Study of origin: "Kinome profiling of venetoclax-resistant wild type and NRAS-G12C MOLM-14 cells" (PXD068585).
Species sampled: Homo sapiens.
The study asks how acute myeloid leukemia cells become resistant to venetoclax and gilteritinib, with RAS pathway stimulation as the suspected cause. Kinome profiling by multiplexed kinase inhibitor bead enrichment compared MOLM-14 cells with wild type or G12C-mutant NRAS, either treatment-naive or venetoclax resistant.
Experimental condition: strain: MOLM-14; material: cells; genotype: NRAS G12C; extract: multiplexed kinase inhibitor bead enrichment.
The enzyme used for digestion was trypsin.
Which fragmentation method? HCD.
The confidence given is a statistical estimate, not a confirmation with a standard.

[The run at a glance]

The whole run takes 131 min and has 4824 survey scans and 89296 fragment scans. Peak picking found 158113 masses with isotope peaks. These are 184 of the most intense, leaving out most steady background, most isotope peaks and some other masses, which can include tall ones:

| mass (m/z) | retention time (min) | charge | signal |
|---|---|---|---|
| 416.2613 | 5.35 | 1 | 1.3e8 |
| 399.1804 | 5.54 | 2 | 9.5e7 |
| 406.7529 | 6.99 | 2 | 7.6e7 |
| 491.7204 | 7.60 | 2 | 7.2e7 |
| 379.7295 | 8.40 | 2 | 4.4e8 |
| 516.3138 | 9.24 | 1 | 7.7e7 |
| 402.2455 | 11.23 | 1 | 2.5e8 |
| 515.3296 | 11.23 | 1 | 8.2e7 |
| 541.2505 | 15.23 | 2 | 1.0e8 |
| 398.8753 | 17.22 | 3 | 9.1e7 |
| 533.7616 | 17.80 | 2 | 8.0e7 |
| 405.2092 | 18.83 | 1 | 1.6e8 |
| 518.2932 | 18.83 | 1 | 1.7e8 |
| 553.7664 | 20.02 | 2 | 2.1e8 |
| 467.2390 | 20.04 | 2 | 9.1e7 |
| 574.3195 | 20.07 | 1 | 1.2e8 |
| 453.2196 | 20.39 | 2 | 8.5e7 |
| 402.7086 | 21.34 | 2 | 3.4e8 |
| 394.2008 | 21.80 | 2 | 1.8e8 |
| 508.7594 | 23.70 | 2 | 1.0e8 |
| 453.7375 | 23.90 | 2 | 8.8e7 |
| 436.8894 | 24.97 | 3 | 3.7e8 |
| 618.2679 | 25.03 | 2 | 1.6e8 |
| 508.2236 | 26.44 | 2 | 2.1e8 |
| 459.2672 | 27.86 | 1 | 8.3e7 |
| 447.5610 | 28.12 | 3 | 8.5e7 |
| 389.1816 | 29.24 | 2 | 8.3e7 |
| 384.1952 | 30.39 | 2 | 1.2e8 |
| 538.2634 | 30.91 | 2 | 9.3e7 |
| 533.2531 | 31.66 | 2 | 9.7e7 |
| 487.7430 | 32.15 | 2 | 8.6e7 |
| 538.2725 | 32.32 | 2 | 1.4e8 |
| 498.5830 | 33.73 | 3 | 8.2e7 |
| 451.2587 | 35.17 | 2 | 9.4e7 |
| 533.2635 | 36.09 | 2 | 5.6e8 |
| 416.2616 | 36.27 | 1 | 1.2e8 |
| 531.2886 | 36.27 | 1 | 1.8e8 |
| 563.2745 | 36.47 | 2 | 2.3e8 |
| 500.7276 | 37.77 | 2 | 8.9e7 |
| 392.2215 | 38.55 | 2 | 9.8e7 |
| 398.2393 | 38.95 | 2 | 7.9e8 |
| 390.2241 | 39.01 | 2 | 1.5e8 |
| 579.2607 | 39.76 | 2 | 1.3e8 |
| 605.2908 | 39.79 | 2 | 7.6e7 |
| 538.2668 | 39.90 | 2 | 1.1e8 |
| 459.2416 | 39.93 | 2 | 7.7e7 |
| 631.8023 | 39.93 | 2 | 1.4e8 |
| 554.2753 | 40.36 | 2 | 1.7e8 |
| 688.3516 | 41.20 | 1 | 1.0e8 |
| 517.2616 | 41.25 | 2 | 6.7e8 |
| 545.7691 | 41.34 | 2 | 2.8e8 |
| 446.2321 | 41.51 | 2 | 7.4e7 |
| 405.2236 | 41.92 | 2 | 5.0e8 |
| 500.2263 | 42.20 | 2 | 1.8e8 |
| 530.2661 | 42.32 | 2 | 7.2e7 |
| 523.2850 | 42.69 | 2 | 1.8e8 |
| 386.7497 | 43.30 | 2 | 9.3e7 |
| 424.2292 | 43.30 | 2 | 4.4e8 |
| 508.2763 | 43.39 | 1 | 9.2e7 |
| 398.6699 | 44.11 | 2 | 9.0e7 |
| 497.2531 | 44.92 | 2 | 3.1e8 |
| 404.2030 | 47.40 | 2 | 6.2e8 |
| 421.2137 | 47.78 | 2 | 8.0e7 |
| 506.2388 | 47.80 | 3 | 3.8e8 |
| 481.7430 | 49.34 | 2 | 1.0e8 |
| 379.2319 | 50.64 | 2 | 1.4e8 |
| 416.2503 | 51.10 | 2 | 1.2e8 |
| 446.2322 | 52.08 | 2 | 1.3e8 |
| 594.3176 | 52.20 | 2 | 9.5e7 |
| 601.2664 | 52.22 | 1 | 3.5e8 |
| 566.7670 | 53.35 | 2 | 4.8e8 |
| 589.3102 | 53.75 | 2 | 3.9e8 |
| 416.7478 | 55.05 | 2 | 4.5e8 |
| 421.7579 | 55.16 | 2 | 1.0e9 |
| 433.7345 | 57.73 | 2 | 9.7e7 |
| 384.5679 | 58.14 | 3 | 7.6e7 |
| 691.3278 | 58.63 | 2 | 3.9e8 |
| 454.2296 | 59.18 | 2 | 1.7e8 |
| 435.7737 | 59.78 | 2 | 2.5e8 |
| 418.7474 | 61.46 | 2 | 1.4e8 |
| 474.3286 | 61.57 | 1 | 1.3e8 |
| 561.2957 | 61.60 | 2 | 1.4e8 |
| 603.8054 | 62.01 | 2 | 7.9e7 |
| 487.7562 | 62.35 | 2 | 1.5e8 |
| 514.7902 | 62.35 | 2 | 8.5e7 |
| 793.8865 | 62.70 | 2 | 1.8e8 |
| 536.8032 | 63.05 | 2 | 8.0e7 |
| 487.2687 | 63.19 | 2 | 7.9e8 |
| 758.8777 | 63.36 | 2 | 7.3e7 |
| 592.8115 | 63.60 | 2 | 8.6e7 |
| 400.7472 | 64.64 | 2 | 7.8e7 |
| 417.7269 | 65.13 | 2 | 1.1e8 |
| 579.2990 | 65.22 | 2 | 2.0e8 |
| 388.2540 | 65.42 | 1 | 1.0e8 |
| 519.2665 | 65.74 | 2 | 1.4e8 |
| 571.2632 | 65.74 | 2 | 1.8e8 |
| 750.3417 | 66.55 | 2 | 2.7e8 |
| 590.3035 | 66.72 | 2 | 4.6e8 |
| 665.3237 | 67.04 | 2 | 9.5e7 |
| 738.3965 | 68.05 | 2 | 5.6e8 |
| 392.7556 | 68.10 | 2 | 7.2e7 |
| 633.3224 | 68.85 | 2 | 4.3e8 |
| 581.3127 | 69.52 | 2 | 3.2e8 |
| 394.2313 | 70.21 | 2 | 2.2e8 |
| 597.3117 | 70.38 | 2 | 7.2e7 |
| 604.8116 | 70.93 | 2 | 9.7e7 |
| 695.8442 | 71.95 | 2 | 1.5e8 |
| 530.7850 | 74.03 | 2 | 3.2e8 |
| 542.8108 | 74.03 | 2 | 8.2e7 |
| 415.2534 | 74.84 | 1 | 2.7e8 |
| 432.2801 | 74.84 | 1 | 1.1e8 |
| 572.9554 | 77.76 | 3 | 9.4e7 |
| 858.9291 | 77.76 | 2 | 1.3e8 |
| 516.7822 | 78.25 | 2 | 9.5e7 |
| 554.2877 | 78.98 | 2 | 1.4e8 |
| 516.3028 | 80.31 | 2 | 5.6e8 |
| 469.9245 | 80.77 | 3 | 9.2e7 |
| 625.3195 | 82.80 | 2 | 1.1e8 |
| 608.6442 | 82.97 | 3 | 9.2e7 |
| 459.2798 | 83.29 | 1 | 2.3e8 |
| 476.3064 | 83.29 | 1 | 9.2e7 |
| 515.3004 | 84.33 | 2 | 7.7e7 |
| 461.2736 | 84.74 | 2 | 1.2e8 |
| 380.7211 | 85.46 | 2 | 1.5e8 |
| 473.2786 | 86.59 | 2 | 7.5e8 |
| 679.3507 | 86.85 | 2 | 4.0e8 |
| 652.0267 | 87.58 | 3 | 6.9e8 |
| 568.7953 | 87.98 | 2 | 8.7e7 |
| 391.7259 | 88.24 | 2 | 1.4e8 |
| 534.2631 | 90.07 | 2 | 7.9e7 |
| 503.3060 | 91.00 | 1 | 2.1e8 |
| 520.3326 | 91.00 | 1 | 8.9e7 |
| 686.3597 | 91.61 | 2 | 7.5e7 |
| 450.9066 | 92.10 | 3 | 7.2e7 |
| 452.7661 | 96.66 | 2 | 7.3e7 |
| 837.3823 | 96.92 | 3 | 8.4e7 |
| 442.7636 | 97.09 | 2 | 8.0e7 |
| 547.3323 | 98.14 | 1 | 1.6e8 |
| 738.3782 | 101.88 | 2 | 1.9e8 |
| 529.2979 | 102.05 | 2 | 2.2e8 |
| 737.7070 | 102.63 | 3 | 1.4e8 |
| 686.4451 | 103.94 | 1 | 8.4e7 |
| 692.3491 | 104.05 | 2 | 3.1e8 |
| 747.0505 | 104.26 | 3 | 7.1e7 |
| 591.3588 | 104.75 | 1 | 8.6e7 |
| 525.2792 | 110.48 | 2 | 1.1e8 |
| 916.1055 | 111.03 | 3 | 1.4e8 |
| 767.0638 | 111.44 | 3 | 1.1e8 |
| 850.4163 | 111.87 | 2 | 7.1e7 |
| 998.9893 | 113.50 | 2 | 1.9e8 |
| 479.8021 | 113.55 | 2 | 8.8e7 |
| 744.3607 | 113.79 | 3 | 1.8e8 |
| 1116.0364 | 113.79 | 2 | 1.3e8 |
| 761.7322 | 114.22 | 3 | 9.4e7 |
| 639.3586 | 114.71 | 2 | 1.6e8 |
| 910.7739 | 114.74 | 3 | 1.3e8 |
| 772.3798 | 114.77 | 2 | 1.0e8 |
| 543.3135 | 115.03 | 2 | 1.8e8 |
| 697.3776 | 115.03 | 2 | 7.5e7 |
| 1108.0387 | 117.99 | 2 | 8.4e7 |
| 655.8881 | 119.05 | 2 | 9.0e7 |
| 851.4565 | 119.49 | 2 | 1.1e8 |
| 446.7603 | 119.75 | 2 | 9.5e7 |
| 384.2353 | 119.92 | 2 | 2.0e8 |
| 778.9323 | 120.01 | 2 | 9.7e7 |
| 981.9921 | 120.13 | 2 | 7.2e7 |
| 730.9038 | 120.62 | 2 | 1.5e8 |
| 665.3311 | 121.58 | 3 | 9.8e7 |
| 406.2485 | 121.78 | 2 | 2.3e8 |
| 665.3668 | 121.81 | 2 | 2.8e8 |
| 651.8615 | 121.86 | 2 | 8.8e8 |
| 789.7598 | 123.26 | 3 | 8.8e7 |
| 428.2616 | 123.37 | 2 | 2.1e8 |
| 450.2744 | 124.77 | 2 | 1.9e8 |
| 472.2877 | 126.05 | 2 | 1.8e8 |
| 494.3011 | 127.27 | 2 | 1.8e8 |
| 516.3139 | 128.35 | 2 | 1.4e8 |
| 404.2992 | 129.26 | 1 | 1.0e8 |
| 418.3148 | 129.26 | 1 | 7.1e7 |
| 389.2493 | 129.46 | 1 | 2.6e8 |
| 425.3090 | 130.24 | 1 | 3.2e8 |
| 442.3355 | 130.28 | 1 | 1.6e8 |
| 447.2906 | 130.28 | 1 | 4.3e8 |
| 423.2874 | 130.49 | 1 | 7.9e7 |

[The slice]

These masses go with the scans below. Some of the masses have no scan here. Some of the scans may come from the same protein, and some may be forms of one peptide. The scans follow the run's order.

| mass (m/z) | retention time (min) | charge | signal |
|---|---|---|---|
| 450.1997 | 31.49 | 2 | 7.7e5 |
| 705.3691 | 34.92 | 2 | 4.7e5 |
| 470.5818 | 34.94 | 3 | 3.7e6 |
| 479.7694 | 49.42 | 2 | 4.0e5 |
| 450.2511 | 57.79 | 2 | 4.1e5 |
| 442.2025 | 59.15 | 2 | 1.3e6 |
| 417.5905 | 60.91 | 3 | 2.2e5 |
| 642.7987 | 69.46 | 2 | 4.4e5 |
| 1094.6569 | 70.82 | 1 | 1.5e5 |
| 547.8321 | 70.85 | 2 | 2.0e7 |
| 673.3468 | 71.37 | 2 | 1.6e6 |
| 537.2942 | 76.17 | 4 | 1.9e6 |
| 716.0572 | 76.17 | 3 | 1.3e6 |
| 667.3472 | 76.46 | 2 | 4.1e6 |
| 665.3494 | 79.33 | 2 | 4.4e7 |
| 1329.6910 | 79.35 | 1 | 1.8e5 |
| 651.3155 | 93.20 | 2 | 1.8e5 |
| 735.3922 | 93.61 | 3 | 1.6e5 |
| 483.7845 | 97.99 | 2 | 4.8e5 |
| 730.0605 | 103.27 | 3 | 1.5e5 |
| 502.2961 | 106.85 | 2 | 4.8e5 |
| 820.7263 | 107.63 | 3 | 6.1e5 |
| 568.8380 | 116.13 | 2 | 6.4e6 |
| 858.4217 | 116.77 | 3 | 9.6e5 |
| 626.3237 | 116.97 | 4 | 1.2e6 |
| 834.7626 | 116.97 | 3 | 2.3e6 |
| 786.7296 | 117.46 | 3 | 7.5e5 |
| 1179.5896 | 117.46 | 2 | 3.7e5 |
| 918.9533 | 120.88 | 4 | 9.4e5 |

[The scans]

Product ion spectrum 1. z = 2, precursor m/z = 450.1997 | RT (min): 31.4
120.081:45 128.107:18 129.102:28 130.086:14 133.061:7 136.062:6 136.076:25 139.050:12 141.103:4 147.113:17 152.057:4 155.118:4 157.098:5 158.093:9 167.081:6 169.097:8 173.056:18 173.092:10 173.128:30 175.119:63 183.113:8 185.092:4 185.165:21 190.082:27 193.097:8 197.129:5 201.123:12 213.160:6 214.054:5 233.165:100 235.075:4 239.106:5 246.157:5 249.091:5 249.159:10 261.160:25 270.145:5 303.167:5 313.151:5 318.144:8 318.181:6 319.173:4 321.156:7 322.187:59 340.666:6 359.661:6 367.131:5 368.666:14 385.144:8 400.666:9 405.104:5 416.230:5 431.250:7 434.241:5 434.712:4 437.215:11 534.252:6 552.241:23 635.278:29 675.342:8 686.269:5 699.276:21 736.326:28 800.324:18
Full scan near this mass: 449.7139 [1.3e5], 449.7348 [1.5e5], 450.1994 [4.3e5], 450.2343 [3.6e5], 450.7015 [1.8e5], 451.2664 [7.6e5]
Annotation: 175.12 y1 +R; 322.19 y2 +F; 437.22 y3 +D; 552.24 y4 +D; 699.28 y5 +M[+15.9949]; 800.32 y6 +T; 400.67 y6²⁺; 201.12 b2 +VT; 158.09 y1-NH3; 635.28 y5-CH4SO; 736.33 y6-CH4SO; 368.67 y6-CH4SO²⁺; 183.11 b2-H2O; 173.13 a2; 120.08 F immonium
Putative peptide: VTM[+15.9949]DDFR
Confidence: 99%
Source protein: Transitional endoplasmic reticulum ATPase (VCP, P55072)

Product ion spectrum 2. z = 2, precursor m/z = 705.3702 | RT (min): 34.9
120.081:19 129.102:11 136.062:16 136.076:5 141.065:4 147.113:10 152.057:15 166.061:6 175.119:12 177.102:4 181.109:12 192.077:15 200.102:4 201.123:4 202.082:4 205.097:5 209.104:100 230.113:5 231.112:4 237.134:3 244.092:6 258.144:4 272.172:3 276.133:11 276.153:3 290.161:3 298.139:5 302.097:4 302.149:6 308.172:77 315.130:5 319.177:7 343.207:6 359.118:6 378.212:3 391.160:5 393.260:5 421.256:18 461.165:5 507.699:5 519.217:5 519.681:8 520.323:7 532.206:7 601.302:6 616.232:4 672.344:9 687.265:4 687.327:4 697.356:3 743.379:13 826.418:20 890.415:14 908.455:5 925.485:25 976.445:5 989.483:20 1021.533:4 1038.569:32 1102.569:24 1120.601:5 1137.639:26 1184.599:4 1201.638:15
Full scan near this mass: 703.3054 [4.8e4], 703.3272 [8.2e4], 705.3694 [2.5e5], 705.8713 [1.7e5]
Annotation: 230.11 y2 +PN; 601.30 y5 +TNR; 672.34 y6 +A; 743.38 y7 +A; 890.42 y8 +M[+15.9949]; 989.48 y9 +V; 1102.57 y10 +I; 1201.64 y11 +V; 209.10 b2 +AH; 308.17 b3 +V; 421.26 b4 +I; 520.32 b5 +V; 826.42 y8-CH4SO; 925.49 y9-CH4SO; 1038.57 y10-CH4SO; 1137.64 y11-CH4SO; 1184.60 y11-NH3; 290.16 b3-H2O; 181.11 a2; 393.26 a4; 237.13 internal-HV
Putative peptide: AHVIVM[+15.9949]AATNRPN
Confidence: 99%
Source protein: Transitional endoplasmic reticulum ATPase (VCP, P55072)

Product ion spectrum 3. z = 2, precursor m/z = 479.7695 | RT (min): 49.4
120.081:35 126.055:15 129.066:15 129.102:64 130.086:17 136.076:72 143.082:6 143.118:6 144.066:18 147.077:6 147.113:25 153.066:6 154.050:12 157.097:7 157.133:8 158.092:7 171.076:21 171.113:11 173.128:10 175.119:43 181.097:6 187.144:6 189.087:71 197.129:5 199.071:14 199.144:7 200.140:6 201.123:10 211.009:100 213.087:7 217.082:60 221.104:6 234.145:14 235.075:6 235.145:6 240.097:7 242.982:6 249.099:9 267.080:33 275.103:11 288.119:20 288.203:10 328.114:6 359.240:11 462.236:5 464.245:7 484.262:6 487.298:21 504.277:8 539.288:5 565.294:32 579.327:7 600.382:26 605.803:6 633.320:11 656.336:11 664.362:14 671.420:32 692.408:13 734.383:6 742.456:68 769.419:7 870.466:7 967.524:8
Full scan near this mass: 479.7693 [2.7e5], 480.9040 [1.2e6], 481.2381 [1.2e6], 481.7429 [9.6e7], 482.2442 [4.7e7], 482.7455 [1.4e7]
Annotation: 175.12 y1 +R; 288.20 y2 +I; 359.24 y3 +A; 487.30 y4 +Q; 600.38 y5 +L; 671.42 y6 +A; 742.46 y7 +A; 217.08 b2 +SE; 288.12 b3 +A; 158.09 y1-NH3; 199.07 b2-H2O; 189.09 a2
Putative peptide: SEAALQAIR
Confidence: 99%
Source protein: Transitional endoplasmic reticulum ATPase (VCP, P55072)

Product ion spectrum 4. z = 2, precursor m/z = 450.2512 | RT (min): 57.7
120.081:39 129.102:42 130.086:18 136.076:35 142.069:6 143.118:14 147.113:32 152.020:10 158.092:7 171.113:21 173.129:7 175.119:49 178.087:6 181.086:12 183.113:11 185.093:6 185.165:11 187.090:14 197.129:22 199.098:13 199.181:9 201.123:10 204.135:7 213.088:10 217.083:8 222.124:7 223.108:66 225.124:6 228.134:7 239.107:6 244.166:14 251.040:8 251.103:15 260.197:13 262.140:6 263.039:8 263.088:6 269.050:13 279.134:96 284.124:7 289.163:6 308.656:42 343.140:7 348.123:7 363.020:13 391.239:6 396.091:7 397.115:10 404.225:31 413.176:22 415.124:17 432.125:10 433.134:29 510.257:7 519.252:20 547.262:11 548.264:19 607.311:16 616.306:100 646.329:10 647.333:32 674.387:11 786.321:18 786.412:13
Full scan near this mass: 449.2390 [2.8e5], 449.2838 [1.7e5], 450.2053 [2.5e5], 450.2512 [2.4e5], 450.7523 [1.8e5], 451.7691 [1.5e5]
Annotation: 175.12 y1 +R; 404.23 y4 +ATG; 519.25 y5 +D; 616.31 y6 +P; 308.66 y6²⁺; 786.41 y8 +GI; 171.11 b2 +IG; 158.09 y1-NH3; 143.12 a2; 284.12 internal-PDA
Putative peptide: IGIPDATGR
Confidence: 99%
Source protein: Transitional endoplasmic reticulum ATPase (VCP, P55072)

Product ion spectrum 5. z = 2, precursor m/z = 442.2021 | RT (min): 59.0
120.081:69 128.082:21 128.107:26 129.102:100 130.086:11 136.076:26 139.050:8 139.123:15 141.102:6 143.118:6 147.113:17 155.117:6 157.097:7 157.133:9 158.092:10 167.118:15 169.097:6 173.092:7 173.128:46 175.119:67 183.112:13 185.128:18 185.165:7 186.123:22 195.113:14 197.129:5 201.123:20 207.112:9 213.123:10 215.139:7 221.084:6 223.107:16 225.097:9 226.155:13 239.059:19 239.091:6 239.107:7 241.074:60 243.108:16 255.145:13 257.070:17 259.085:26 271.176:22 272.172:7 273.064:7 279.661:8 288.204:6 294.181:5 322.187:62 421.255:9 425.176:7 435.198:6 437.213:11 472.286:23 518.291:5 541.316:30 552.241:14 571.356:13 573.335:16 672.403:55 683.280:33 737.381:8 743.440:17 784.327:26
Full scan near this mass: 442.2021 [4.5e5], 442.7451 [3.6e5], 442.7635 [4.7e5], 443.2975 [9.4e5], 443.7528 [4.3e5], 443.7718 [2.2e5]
Against scan 1, the neutral mass is about 16.00 Da lighter. The peaks in common include that scan's b2, y1, y2, y3 and y4. Shifted by that mass: scan 1's y5 to 683.28, y6 to 784.33.
Annotation: 175.12 y1 +R; 322.19 y2 +F; 437.21 y3 +D; 552.24 y4 +D; 683.28 y5 +M; 784.33 y6 +T; 201.12 b2 +VT; 158.09 y1-NH3; 183.11 b2-H2O; 173.13 a2; 120.08 F immonium
Putative peptide: VTMDDFR
Confidence: 99%
Source protein: Transitional endoplasmic reticulum ATPase (VCP, P55072)

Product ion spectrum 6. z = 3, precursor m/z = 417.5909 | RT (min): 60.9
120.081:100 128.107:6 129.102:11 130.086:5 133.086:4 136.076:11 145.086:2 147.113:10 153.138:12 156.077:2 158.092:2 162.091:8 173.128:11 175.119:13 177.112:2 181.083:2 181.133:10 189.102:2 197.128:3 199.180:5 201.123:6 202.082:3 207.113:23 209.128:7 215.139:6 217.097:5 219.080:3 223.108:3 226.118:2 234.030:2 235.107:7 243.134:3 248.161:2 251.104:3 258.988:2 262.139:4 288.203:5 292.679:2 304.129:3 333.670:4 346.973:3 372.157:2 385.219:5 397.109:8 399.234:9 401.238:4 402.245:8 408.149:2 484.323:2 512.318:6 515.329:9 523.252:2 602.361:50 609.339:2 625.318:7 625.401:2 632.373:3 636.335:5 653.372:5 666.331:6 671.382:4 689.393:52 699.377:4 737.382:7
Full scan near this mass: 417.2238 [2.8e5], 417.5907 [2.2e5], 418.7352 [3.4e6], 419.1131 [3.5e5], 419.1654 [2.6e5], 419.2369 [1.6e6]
Annotation: 147.11 y1 +K; 248.16 y2 +T; 385.22 y3 +H; 399.23 b3 +RLE; 512.32 b4 +I; 625.40 b5 +L; 129.10 y1-H2O; 130.09 y1-NH3; 609.34 y5-NH3; 484.32 a4
Putative peptide: RLEILQIHTK
Confidence: 75%
Not ruled out: another sequence or form [25%]
Source protein: Transitional endoplasmic reticulum ATPase (VCP, P55072), if the peptide is right

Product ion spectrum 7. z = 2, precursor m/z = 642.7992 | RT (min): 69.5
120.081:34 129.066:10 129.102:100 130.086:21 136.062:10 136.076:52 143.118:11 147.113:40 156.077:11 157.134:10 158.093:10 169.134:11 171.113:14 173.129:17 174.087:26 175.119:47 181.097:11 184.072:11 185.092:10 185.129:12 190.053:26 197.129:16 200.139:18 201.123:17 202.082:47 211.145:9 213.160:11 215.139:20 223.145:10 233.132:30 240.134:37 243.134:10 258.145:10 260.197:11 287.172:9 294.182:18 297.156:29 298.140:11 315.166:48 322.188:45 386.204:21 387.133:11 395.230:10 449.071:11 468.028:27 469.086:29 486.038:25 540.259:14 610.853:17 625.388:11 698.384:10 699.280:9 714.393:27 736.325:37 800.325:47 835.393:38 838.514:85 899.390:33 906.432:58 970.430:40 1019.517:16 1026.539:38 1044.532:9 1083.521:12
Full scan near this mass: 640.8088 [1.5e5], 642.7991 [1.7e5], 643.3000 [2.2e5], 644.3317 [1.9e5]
Against scan 1, this peptide measures about 385.20 Da heavier. Shared peaks include scan 1's y1, y2, y5 and y6.
Annotation: 175.12 y1 +R; 322.19 y2 +F; 699.28 y5 +M[+15.9949]DD; 800.33 y6 +T; 899.39 y7 +V; 970.43 y8 +A; 1083.52 y9 +L; 202.08 b2 +NS; 315.17 b3 +L; 386.20 b4 +A; 158.09 y1-NH3; 736.33 y6-CH4SO; 835.39 y7-CH4SO; 906.43 y8-CH4SO; 1019.52 y9-CH4SO; 184.07 b2-H2O; 297.16 b3-H2O; 298.14 b3-NH3; 174.09 a2; 287.17 a3; 120.08 F immonium
Putative peptide: NSLAVTM[+15.9949]DDFR
Confidence: 99%
Source protein: Transitional endoplasmic reticulum ATPase (VCP, P55072)

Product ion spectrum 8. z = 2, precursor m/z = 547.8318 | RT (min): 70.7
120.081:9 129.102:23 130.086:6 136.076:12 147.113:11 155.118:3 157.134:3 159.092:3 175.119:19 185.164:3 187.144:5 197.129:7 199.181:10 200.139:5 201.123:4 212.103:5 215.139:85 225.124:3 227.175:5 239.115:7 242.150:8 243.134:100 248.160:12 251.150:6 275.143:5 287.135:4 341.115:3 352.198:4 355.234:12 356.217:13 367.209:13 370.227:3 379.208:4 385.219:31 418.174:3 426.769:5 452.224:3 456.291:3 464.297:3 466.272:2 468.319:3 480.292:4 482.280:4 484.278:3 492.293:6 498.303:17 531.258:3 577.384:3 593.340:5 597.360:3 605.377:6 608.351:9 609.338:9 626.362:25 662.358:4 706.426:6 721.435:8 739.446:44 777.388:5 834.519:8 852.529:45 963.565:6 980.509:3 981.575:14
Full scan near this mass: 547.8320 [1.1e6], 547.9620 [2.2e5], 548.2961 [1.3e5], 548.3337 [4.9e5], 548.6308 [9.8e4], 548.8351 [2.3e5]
Annotation: 147.11 y1 +K; 248.16 y2 +T; 385.22 y3 +H; 498.30 y4 +I; 626.36 y5 +Q; 739.45 y6 +L; 370.23 y6²⁺; 852.53 y7 +I; 426.77 y7²⁺; 981.58 y8 +E; 243.13 b2 +LE; 356.22 b3 +I; 597.36 b5 +LQ; 129.10 y1-H2O; 130.09 y1-NH3; 367.21 y3-H2O; 480.29 y4-H2O; 608.35 y5-H2O; 609.34 y5-NH3; 721.44 y6-H2O; 834.52 y7-H2O; 963.57 y8-H2O; 482.28 y8-H2O²⁺; 225.12 b2-H2O; 215.14 a2; 199.18 internal-IL-CO; 227.18 internal-IL; 239.12 internal-HT; 242.15 internal-LQ; 251.15 internal-IH; 352.20 internal-IHT; 355.23 internal-ILQ; 379.21 internal-QIH; 468.32 internal-ILQI; 484.28 internal-EILQ; 492.29 internal-LQIH
Putative peptide: LEILQIHTK
Confidence: 99%
Source protein: Transitional endoplasmic reticulum ATPase (VCP, P55072)

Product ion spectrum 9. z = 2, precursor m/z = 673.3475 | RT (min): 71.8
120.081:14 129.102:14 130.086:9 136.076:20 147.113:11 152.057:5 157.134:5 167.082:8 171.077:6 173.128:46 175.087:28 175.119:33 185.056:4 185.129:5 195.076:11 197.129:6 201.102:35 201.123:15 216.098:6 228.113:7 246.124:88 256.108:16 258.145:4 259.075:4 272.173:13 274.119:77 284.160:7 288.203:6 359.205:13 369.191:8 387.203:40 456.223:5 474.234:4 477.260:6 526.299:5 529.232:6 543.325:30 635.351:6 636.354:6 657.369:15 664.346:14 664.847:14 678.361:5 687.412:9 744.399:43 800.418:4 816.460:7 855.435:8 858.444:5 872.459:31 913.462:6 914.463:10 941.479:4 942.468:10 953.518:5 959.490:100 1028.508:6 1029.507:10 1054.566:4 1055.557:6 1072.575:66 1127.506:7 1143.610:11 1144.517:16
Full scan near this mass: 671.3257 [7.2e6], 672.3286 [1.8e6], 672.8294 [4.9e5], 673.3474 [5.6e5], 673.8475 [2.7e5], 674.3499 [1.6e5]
Annotation: 175.12 y1 +R; 288.20 y2 +L; 543.33 y5 +PSA; 657.37 y6 +N; 744.40 y7 +S; 872.46 y8 +Q; 959.49 y9 +S; 1072.58 y10 +L; 1143.61 y11 +A; 274.12 b2 +W[+15.9949]A; 387.20 b3 +L; 474.23 b4 +S; 526.30 y5-NH3; 855.44 y8-NH3; 941.48 y9-H2O; 942.47 y9-NH3; 1054.57 y10-H2O; 1055.56 y10-NH3; 256.11 b2-H2O; 369.19 b3-H2O; 456.22 b4-H2O; 175.09 a1; 246.12 a2; 359.21 a3; 664.35 prec-H2O²⁺; 157.13 internal-AL-CO; 173.13 internal-LS-CO; 185.13 internal-AL; 201.12 internal-LS; 216.10 internal-SQ; 664.85 prec-H2O²⁺ M+1
Putative peptide: W[+15.9949]ALSQSNPSALR
Confidence: 90%
Source protein: Transitional endoplasmic reticulum ATPase (VCP, P55072)

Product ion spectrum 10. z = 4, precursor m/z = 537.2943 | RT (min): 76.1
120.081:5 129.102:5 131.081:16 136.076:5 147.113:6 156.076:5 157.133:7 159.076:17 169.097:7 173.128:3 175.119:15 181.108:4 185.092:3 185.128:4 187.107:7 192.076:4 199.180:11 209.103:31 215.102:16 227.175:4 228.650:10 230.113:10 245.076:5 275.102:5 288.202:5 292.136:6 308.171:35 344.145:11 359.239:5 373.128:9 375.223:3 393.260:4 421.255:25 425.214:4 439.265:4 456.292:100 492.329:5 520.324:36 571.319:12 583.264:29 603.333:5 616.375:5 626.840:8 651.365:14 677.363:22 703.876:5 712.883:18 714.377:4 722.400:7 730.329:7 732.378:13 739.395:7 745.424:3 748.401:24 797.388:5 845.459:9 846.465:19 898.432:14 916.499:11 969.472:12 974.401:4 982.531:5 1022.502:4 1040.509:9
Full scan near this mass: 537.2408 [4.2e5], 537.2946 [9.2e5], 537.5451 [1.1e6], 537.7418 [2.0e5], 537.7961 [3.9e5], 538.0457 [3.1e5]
Compared with scan 2, this peptide measures about 736.42 Da heavier. Shared peaks include scan 2's b2, b3, b4 and b5.
Annotation: 175.12 y1 +R; 288.20 y2 +L; 359.24 y3 +A; 456.29 y4 +P; 228.65 y4²⁺; 571.32 y5 +D; 982.53 y9; 626.84 y11²⁺ +NR; 677.36 y12²⁺ +T; 712.88 y13²⁺ +A; 748.40 y14²⁺ +A; 209.10 b2 +AH; 308.17 b3 +V; 421.26 b4 +I; 520.32 b5 +V; 651.37 b6 +M; 722.40 b7 +A; 439.27 y4-NH3; 703.88 y13-H2O²⁺; 739.40 y14-H2O²⁺; 181.11 a2; 393.26 a4; 492.33 a5; 157.13 internal-AL-CO; 169.10 internal-PA; 185.13 internal-AL
Putative peptide: AHVIVMAATNRPNSIDPALR
Confidence: 99%
Source protein: Transitional endoplasmic reticulum ATPase (VCP, P55072)
Likely interfering peptide: SAALEEVLDK, 2+, precursor 537.79. Ions: 147.11 y1; 159.08 b2; 230.11 b3; 375.22 y3; 603.33 y5; 732.38 y6; 845.46 y7; 916.50 y8

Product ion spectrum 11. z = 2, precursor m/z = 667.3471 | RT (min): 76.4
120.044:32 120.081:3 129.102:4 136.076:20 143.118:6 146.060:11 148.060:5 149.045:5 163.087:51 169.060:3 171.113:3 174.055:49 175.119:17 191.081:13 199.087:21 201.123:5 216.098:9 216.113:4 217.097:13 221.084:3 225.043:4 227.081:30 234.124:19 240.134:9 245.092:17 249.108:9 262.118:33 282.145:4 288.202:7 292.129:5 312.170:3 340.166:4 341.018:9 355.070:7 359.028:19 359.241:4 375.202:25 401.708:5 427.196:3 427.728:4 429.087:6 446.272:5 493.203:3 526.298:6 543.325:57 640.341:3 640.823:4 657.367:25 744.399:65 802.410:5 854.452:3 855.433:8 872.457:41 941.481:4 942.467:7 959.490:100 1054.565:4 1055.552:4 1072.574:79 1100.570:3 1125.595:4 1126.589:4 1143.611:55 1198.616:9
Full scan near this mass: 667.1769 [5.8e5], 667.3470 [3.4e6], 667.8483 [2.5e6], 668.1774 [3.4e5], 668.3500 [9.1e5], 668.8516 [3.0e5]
Compared with scan 9, the neutral mass is about 12.00 Da lighter. Recurring here: that scan's y2, y5, y6, y7, y8, y9, y10 and y11. Moved by the same mass: scan 9's b2 to 262.12, b3 to 375.20.
Annotation: 175.12 y1 +R; 288.20 y2 +L; 359.24 y3 +A; 446.27 y4 +S; 543.33 y5 +P; 657.37 y6 +N; 744.40 y7 +S; 872.46 y8 +Q; 959.49 y9 +S; 1072.57 y10 +L; 1143.61 y11 +A; 262.12 b2 +W[+3.9949]A; 375.20 b3 +L; 526.30 y5-NH3; 640.34 y6-NH3; 854.45 y8-H2O; 855.43 y8-NH3; 427.73 y8-H2O²⁺; 941.48 y9-H2O; 942.47 y9-NH3; 1054.57 y10-H2O; 1055.55 y10-NH3; 1125.60 y11-H2O; 1126.59 y11-NH3; 163.09 a1; 234.12 a2; 201.12 internal-LS; 216.10 internal-SQ; 427.20 internal-QSNP
Putative peptide: W[+3.9949]ALSQSNPSALR
Confidence: 90%
Source protein: Transitional endoplasmic reticulum ATPase (VCP, P55072)

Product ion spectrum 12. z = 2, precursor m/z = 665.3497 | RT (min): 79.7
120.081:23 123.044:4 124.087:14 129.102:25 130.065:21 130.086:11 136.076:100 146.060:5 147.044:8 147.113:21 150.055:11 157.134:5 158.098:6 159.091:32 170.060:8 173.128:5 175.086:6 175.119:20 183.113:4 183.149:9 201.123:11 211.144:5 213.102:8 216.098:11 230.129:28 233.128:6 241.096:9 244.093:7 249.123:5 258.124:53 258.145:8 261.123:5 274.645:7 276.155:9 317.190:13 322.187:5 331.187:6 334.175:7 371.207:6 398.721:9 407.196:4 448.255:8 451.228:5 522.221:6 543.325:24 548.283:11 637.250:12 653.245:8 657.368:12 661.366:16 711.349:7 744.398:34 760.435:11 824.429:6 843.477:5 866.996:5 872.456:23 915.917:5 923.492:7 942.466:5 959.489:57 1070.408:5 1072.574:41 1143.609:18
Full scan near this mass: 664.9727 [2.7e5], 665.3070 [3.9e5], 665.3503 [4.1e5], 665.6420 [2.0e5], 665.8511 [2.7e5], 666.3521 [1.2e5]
Relative to scan 11, this peptide measures about 3.99 Da lighter. Recurring here: that scan's y1, y5, y6, y7, y8, y9, y10 and y11. Shifted by that mass: scan 11's b2 to 258.12, b3 to 371.21.
Annotation: 175.12 y1 +R; 543.33 y5; 657.37 y6 +N; 744.40 y7 +S; 872.46 y8 +Q; 959.49 y9 +S; 1072.57 y10 +L; 1143.61 y11 +A; 258.12 b2 +WA; 371.21 b3 +L; 942.47 y9-NH3; 230.13 a2; 159.09 W immonium
Putative peptide: WALSQSNPSALR
Confidence: 99%
Source protein: Transitional endoplasmic reticulum ATPase (VCP, P55072)

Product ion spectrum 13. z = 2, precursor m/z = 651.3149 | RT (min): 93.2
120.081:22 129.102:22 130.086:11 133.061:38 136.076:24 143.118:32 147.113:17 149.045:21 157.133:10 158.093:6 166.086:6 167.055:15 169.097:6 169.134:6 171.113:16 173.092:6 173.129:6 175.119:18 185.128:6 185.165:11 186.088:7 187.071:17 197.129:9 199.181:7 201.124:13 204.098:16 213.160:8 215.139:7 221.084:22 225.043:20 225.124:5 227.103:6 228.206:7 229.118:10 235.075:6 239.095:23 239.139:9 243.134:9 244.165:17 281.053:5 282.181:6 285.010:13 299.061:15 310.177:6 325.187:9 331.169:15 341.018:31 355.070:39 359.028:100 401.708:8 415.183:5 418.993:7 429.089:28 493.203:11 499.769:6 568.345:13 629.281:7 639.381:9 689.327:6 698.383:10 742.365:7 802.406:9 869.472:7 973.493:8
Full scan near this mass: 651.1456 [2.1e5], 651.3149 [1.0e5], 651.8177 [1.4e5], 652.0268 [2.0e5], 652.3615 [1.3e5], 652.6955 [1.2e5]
Annotation: 133.06 y1 +N; 204.10 y2 +A; 185.13 b2 +LA; 415.18 b4 +DD; 629.28 b6 +VD; 742.37 b7 +L; 186.09 y2-H2O; 187.07 y2-NH3; 157.13 a2
Putative peptide: LADDVDLEQVAN
Confidence: 90%
Source protein: Transitional endoplasmic reticulum ATPase (VCP, P55072)

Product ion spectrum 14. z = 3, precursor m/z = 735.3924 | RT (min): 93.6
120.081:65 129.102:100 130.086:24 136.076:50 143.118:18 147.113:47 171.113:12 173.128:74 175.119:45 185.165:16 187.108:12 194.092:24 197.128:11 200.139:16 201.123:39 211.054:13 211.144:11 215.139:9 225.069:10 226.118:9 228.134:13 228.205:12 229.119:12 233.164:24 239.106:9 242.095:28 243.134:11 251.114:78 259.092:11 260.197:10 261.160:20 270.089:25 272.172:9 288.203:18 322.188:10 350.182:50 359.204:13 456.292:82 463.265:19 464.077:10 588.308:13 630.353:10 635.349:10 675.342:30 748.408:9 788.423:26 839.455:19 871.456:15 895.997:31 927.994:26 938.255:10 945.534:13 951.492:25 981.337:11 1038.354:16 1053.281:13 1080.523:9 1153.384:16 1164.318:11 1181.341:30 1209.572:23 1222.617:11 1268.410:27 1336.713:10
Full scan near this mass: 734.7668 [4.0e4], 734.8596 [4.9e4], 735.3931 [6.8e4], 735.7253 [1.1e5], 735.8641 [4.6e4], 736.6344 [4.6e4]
Annotation: 175.12 y1 +R; 288.20 y2 +L; 456.29 y4 +PA; 748.41 y14²⁺; 871.46 y16²⁺ +VM[+15.9949]; 927.99 y17²⁺ +I; 251.11 b2 +[+42.0106]-AH; 350.18 b3 +V; 463.27 b4 +I; 839.46 y16-CH4SO²⁺; 896.00 y17-CH4SO²⁺; 322.19 a3
Putative peptide: [+42.0106]-AHVIVM[+15.9949]AATNRPNSIDPALR
Confidence: 40%
Not ruled out: another sequence or form [60%]
Source protein: Transitional endoplasmic reticulum ATPase (VCP, P55072), if the peptide is right

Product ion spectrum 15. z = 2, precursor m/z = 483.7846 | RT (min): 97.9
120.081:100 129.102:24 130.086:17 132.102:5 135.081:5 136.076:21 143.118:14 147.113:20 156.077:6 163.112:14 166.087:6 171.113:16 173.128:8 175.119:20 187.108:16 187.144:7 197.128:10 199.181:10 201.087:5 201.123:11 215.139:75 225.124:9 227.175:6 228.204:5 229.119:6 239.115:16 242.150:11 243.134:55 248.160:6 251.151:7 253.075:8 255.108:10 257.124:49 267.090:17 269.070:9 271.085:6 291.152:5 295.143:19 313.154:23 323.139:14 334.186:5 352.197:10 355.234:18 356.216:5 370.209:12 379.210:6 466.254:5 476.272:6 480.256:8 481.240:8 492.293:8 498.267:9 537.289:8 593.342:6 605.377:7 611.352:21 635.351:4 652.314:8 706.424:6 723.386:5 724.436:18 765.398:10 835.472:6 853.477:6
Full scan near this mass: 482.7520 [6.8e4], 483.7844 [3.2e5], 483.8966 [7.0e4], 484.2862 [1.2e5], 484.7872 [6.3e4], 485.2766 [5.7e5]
Against scan 8, the neutral mass is about 128.09 Da lighter. The peaks in common include scan 8's b2 and b3. Shifted by that mass: that scan's y3 to 257.12 (y2 here), y4 to 370.21 (y3 here), y5 to 498.27 (y4 here), y6 to 611.35 (y5 here), y7 to 724.44 (y6 here).
Annotation: 257.12 y2 +HT; 370.21 y3 +I; 498.27 y4 +Q; 611.35 y5 +L; 724.44 y6 +I; 853.48 y7 +E; 243.13 b2 +LE; 356.22 b3 +I; 239.12 y2-H2O; 352.20 y3-H2O; 480.26 y4-H2O; 481.24 y4-NH3; 593.34 y5-H2O; 706.42 y6-H2O; 835.47 y7-H2O; 225.12 b2-H2O; 215.14 a2; 355.23 internal-ILQ; 379.21 internal-QIH; 492.29 internal-LQIH
Putative peptide: LEILQIHT
Confidence: 99%
Source protein: Transitional endoplasmic reticulum ATPase (VCP, P55072)

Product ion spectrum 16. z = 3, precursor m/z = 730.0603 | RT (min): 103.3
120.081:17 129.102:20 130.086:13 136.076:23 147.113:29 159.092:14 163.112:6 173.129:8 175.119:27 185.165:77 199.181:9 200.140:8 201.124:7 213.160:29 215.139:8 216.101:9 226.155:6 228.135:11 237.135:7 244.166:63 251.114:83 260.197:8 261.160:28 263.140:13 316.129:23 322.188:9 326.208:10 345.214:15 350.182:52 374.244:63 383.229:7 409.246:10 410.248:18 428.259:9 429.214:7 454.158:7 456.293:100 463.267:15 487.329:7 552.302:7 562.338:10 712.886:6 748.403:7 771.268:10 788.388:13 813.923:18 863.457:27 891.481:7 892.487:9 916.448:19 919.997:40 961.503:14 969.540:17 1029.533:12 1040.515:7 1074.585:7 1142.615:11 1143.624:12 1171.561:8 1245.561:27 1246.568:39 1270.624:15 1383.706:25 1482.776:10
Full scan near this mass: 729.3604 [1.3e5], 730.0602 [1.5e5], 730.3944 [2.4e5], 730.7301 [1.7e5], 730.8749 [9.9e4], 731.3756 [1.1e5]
Annotation: 175.12 y1 +R; 456.29 y4 +PAL; 712.89 y13²⁺; 748.40 y14²⁺ +A; 813.92 y15²⁺ +M; 863.46 y16²⁺ +V; 920.00 y17²⁺ +I; 969.54 y18²⁺ +V; 251.11 b2 +[+42.0106]-AH; 350.18 b3 +V; 463.27 b4 +I; 562.34 b5 +V; 322.19 a3
Putative peptide: [+42.0106]-AHVIVMAATNRPNSIDPALR
Confidence: 35%
Not ruled out: another sequence or form [65%]
Source protein: Transitional endoplasmic reticulum ATPase (VCP, P55072), if the peptide is right

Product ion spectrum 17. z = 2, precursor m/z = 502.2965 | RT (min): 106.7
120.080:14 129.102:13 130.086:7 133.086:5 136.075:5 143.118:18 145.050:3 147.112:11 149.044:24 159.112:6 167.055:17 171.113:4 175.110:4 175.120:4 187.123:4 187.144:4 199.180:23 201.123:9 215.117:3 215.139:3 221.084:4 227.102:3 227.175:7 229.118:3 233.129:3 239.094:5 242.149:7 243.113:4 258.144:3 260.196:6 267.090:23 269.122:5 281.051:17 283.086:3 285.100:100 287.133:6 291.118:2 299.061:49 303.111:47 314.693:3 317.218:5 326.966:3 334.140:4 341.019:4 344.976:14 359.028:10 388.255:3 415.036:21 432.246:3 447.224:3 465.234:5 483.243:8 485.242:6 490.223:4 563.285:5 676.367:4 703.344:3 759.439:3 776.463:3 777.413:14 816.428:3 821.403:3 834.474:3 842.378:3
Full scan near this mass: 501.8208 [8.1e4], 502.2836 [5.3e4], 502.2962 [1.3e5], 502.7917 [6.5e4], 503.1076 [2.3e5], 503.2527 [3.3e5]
Annotation: 147.11 y1 +K; 260.20 y2 +L; 317.22 y3 +G; 432.25 y4 +D; 563.29 y5 +M; 676.37 y6 +L; 777.41 y7 +T; 227.18 b2 +LL; 129.10 y1-H2O; 130.09 y1-NH3; 199.18 a2
Putative peptide: LLTLMDGLK
Confidence: 90%
Source protein: Transitional endoplasmic reticulum ATPase (VCP, P55072)

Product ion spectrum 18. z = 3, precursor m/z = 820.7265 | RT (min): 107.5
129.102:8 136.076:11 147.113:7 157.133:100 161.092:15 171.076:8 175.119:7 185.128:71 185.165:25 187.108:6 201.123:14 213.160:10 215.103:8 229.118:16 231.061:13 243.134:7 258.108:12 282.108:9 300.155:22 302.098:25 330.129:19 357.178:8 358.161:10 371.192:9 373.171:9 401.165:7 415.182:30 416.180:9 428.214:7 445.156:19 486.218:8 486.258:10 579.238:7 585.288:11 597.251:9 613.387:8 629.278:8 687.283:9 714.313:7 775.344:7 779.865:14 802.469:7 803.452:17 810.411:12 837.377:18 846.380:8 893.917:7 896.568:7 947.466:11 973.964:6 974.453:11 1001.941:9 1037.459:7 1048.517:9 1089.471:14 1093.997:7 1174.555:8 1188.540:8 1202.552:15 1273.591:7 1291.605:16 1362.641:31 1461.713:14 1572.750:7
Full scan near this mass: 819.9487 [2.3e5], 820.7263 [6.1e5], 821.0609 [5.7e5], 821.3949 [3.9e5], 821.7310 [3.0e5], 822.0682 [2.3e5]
Against scan 13, the neutral mass is about 1158.54 Da heavier. Recurring here: that scan's b2, b4 and b6. Shifted by that mass: scan 13's y1 to 1291.61 (y13 here), y2 to 1362.64 (y14 here).
Annotation: 161.09 y2 +AA; 810.41 y9; 947.47 y10 +H; 1048.52 y11 +T; 1291.61 y13 +NE; 1362.64 y14 +A; 1461.71 y15 +V; 973.96 y19²⁺; 185.13 b2 +LA; 300.16 b3 +D; 415.18 b4 +D; 629.28 b6 +VD; 1094.00 b21²⁺; 371.19 y4-H2O; 1273.59 y13-H2O; 1572.75 y16-NH3; 157.13 a2; 187.11 internal-DV-CO; 201.12 internal-DL-CO; 215.10 internal-DV; 229.12 internal-DL; 231.06 internal-DD; 243.13 internal-LE; 258.11 internal-EQ; 302.10 internal-ADD; 330.13 internal-DDV; 357.18 internal-EQV; 358.16 internal-DLE; 401.17 internal-ADDV; 416.18 internal-ANET; 428.21 internal-EQVA; 445.16 internal-DDVD; 486.22 internal-DLEQ
Putative peptide: LADDVDLEQVANETHGHVGADLAA
Confidence: 99%
Source protein: Transitional endoplasmic reticulum ATPase (VCP, P55072)

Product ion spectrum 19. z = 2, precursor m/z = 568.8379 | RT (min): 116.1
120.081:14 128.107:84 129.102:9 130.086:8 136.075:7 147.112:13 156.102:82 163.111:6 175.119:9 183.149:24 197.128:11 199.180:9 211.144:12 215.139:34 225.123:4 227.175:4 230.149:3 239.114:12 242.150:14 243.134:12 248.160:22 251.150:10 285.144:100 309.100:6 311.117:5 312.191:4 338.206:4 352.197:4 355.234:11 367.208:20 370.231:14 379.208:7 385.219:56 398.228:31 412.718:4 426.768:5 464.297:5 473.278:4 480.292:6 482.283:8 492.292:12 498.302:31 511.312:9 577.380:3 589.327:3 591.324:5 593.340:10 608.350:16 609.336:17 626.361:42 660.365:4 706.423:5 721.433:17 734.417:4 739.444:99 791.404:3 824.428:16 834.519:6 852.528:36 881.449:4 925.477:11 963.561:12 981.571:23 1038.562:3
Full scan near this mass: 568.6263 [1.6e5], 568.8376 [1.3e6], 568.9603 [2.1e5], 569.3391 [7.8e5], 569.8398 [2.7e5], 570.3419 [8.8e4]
Against scan 8, the neutral mass is about 42.01 Da heavier. The peaks in common include scan 8's y2, y3, y4, y5, y6, y7, y7²⁺ and y8. Shifted by that mass: scan 8's b2 to 285.14, b3 to 398.23.
Annotation: 147.11 y1 +K; 248.16 y2 +T; 385.22 y3 +H; 498.30 y4 +I; 626.36 y5 +Q; 739.44 y6 +L; 852.53 y7 +I; 426.77 y7²⁺; 981.57 y8 +E; 156.10 b1 +[+42.0106]-L; 285.14 b2 +E; 398.23 b3 +I; 511.31 b4 +L; 129.10 y1-H2O; 130.09 y1-NH3; 230.15 y2-H2O; 367.21 y3-H2O; 480.29 y4-H2O; 608.35 y5-H2O; 609.34 y5-NH3; 721.43 y6-H2O; 834.52 y7-H2O; 963.56 y8-H2O; 482.28 y8-H2O²⁺; 128.11 a1; 199.18 internal-IL-CO; 215.14 internal-EI-CO; 225.12 internal-EI-H2O; 227.18 internal-IL; 239.11 internal-HT; 242.15 internal-LQ; 243.13 internal-EI; 251.15 internal-IH; 352.20 internal-IHT; 355.23 internal-ILQ; 379.21 internal-QIH; 492.29 internal-LQIH
Putative peptide: [+42.0106]-LEILQIHTK
Confidence: 90%
Source protein: Transitional endoplasmic reticulum ATPase (VCP, P55072)

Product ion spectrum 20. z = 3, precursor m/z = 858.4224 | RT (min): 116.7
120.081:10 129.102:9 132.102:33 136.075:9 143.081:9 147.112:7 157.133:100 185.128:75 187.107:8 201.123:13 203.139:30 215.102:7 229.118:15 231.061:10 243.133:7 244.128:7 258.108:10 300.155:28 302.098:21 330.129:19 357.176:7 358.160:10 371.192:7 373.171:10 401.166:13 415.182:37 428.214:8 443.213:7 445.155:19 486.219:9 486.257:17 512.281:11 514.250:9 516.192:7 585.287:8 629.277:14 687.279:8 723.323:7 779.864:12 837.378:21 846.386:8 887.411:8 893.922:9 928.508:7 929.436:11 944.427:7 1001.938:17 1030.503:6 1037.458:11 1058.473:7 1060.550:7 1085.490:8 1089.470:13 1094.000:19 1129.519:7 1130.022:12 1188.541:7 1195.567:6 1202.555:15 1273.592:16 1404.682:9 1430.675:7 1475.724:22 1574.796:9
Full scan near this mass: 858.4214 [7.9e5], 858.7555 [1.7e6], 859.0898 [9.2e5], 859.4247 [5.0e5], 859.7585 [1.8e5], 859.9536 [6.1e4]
Relative to scan 18, the neutral mass is about 113.09 Da heavier. Recurring here: scan 18's b2, b3, b4, b6 and b21²⁺. Moved by the same mass, divided by the ion's charge: scan 18's y10 to 1060.55 (y11 here), y13 to 1404.68 (y14 here), y14 to 1475.72 (y15 here), y15 to 1574.80 (y16 here), y19²⁺ to 1030.50 (y20²⁺ here).
Annotation: 132.10 y1 +L; 203.14 y2 +A; 1060.55 y11; 1404.68 y14 +NET; 1475.72 y15 +A; 1574.80 y16 +V; 1030.50 y20²⁺; 185.13 b2 +LA; 300.16 b3 +D; 415.18 b4 +D; 514.25 b5 +V; 629.28 b6 +D; 1094.00 b21²⁺; 1085.49 b21-NH3²⁺; 157.13 a2; 486.26 a5; 143.08 internal-AA; 187.11 internal-DV-CO; 201.12 internal-DL-CO; 215.10 internal-DV; 229.12 internal-DL; 231.06 internal-DD; 243.13 internal-LE; 258.11 internal-EQ; 302.10 internal-ADD; 330.13 internal-DDV; 357.18 internal-EQV; 358.16 internal-DLE; 371.19 internal-LEQ; 401.17 internal-ADDV; 428.21 internal-EQVA; 443.21 internal-DVDL; 445.16 internal-DDVD; 486.22 internal-DLEQ
Putative peptide: LADDVDLEQVANETHGHVGADLAAL
Confidence: 99%
Source protein: Transitional endoplasmic reticulum ATPase (VCP, P55072)

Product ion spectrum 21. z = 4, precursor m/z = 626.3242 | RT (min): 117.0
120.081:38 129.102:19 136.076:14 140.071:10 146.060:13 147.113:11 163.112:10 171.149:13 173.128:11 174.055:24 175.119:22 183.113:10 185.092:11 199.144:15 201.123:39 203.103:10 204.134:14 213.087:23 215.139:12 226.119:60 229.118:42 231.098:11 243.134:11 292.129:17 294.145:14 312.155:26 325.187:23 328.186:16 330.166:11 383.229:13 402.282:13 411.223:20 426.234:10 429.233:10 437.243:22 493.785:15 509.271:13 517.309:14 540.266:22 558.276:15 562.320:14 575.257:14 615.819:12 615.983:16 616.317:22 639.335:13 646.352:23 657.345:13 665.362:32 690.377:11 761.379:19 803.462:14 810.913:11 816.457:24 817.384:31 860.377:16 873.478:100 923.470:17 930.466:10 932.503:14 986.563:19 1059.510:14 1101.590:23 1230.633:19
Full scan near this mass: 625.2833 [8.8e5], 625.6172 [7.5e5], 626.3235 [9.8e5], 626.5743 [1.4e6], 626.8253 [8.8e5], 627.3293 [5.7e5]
Annotation: 175.12 y1 +R; 402.28 y3 +VK; 517.31 y4 +D; 646.35 y5 +E; 816.46 y7 +GL; 873.48 y8 +G; 437.24 y8²⁺; 986.56 y9 +I; 493.79 y9²⁺; 1101.59 y10 +D; 1230.63 y11 +E; 615.82 y11²⁺; 761.38 y13²⁺ +TW[+3.9949]; 810.91 y14²⁺ +V; 923.47 y16²⁺ +PQ; 615.98 y16³⁺; 231.10 b2 +ET; 330.17 b3 +V; 429.23 b4 +V; 558.28 b5 +E; 657.35 b6 +V; 213.09 b2-H2O; 312.16 b3-H2O; 411.22 b4-H2O; 540.27 b5-H2O; 639.34 b6-H2O; 203.10 a2; 171.15 internal-VV-CO; 173.13 internal-TV-CO; 183.11 internal-TV-H2O; 199.14 internal-VV; 201.12 internal-TV; 215.14 internal-LE-CO; 226.12 internal-PQ; 229.12 internal-VE; 243.13 internal-LE; 292.13 internal-TW[+3.9949]; 325.19 internal-VPQ; 328.19 internal-VVE; 426.23 internal-PQVT; 616.32 y16³⁺ M+1
Putative peptide: ETVVEVPQVTW[+3.9949]EDIGGLEDVKR
Confidence: 90%
Source protein: Transitional endoplasmic reticulum ATPase (VCP, P55072)

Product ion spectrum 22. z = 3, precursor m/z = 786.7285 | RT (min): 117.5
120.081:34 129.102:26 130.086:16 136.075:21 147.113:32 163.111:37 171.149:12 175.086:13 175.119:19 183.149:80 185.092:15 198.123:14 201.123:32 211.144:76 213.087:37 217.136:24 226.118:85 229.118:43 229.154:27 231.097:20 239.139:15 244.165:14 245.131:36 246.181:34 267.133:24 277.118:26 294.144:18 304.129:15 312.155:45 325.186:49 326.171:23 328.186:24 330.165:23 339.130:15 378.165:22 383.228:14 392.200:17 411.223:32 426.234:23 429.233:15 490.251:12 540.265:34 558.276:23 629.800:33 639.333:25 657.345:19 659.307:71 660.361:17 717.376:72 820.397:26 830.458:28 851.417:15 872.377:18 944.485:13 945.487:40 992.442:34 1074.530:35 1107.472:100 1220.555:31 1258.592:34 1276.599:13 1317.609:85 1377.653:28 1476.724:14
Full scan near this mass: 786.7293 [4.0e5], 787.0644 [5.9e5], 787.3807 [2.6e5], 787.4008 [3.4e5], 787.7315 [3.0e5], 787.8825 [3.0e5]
Compared with scan 21, the neutral mass is about 144.10 Da lighter. Recurring here: scan 21's b2, b3, b4, b5 and b6. Shifted by that mass, divided by the ion's charge: that scan's y16²⁺ to 851.42 (y15²⁺ here).
Annotation: 147.11 y1 +K; 246.18 y2 +V; 490.25 y4 +ED; 660.36 y6 +GL; 717.38 y7 +G; 830.46 y8 +I; 945.49 y9 +D; 1074.53 y10 +E; 1276.60 y11 +W[+15.9949]; 1377.65 y12 +T; 1476.72 y13 +V; 851.42 y15²⁺ +PQ; 231.10 b2 +ET; 330.17 b3 +V; 429.23 b4 +V; 558.28 b5 +E; 657.35 b6 +V; 129.10 y1-H2O; 130.09 y1-NH3; 229.15 y2-NH3; 1258.59 y11-H2O; 629.80 y11-H2O²⁺; 213.09 b2-H2O; 312.16 b3-H2O; 411.22 b4-H2O; 540.27 b5-H2O; 639.33 b6-H2O; 325.19 internal-VPQ; 326.17 internal-EVP; 328.19 internal-VVE; 426.23 internal-PQVT
Putative peptide: ETVVEVPQVTW[+15.9949]EDIGGLEDVK
Confidence: 90%
Source protein: Transitional endoplasmic reticulum ATPase (VCP, P55072)

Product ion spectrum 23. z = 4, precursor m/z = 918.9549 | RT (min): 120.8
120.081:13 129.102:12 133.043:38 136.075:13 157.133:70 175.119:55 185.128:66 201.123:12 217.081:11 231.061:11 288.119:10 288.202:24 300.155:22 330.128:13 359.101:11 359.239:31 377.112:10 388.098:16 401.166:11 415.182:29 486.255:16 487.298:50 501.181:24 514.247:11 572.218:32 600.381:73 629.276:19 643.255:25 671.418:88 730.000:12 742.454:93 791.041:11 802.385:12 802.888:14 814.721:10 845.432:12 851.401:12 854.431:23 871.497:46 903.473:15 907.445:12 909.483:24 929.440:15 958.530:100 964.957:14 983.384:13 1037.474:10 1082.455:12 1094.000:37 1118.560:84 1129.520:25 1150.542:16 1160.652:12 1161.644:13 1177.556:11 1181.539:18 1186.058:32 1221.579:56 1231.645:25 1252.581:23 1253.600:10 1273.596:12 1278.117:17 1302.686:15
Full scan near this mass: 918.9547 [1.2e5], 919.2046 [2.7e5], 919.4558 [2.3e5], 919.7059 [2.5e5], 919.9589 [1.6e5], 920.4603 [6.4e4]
Relative to scan 20, the neutral mass is about 1099.55 Da heavier. Recurring here: that scan's b2, b3, b4, b5, b6 and b21²⁺. Shifted by that mass: scan 20's y1 to 1231.65 (y11 here), y2 to 1302.69 (y12 here).
Annotation: 175.12 y1 +R; 288.20 y2 +I; 359.24 y3 +A; 487.30 y4 +Q; 600.38 y5 +L; 671.42 y6 +A; 742.45 y7 +A; 871.50 y8 +E; 958.53 y9 +S; 1118.56 y10 +C[+57.0215]; 1231.65 y11 +L; 1302.69 y12 +A; 185.13 b2 +LA; 300.16 b3 +D; 415.18 b4 +D; 514.25 b5 +V; 629.28 b6 +D; 1094.00 b21²⁺; 1150.54 b22²⁺ +L; 1186.06 b23²⁺ +A; 791.04 b23³⁺; 1221.58 b24²⁺ +A; 814.72 b24³⁺; 1278.12 b25²⁺ +L; 1177.56 b23-NH3²⁺; 157.13 a2; 486.26 a5; 217.08 internal-SE; 231.06 internal-DD; 288.12 internal-SEA; 330.13 internal-DDV; 359.10 internal-C[+57.0215]SE-H2O; 377.11 internal-C[+57.0215]SE; 401.17 internal-ADDV; 133.04 C(cam) immonium
Putative peptide: LADDVDLEQVANETHGHVGADLAALC[+57.0215]SEAALQAIR
Confidence: 99%
Source protein: Transitional endoplasmic reticulum ATPase (VCP, P55072)

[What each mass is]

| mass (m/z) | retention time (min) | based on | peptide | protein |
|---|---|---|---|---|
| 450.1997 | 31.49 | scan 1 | VTM[+15.9949]DDFR | VCP |
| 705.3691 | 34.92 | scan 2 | AHVIVM[+15.9949]AATNRPN | VCP |
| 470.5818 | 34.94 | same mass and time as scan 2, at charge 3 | AHVIVM[+15.9949]AATNRPN | VCP |
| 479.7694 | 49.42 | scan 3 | SEAALQAIR | VCP |
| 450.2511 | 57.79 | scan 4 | IGIPDATGR | VCP |
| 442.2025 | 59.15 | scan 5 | VTMDDFR | VCP |
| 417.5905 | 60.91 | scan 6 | RLEILQIHTK (uncertain) | VCP, if the peptide is right |
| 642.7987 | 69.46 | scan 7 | NSLAVTM[+15.9949]DDFR | VCP |
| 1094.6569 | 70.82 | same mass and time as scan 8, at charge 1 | LEILQIHTK | VCP |
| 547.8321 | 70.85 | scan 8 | LEILQIHTK | VCP |
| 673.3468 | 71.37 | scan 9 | W[+15.9949]ALSQSNPSALR | VCP |
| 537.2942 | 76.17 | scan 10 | AHVIVMAATNRPNSIDPALR | VCP |
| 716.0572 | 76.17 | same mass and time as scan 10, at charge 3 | AHVIVMAATNRPNSIDPALR | VCP |
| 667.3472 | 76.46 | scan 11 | W[+3.9949]ALSQSNPSALR | VCP |
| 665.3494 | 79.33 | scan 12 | WALSQSNPSALR | VCP |
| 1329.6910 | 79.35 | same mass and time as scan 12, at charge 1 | WALSQSNPSALR | VCP |
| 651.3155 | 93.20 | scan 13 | LADDVDLEQVAN | VCP |
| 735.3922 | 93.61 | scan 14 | [+42.0106]-AHVIVM[+15.9949]AATNRPNSIDPALR (only a guess) | VCP, if the peptide is right |
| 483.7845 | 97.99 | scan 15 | LEILQIHT | VCP |
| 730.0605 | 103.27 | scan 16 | [+42.0106]-AHVIVMAATNRPNSIDPALR (only a guess) | VCP, if the peptide is right |
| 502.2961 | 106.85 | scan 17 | LLTLMDGLK | VCP |
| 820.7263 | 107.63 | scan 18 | LADDVDLEQVANETHGHVGADLAA | VCP |
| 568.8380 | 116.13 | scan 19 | [+42.0106]-LEILQIHTK | VCP |
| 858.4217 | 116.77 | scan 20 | LADDVDLEQVANETHGHVGADLAAL | VCP |
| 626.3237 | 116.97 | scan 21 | ETVVEVPQVTW[+3.9949]EDIGGLEDVKR | VCP |
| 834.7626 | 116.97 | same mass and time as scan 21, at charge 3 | ETVVEVPQVTW[+3.9949]EDIGGLEDVKR | VCP |
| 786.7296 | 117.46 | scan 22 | ETVVEVPQVTW[+15.9949]EDIGGLEDVK | VCP |
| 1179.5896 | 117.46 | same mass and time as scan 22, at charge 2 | ETVVEVPQVTW[+15.9949]EDIGGLEDVK | VCP |
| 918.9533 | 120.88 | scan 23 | LADDVDLEQVANETHGHVGADLAALC[+57.0215]SEAALQAIR | VCP |

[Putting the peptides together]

- Scans 1, 2, 3, 4, 5, 7, 8, 9, 10, 11, 12, 13, 15, 17, 18, 19, 20, 21, 22 and 23: 16 peptides of Transitional endoplasmic reticulum ATPase (VCP, P55072). These scans cover residues 328-336, 339-358, 369-386, 390-424 and 443-487 of its 806 residues. Scans 6, 14 and 16 may belong here too.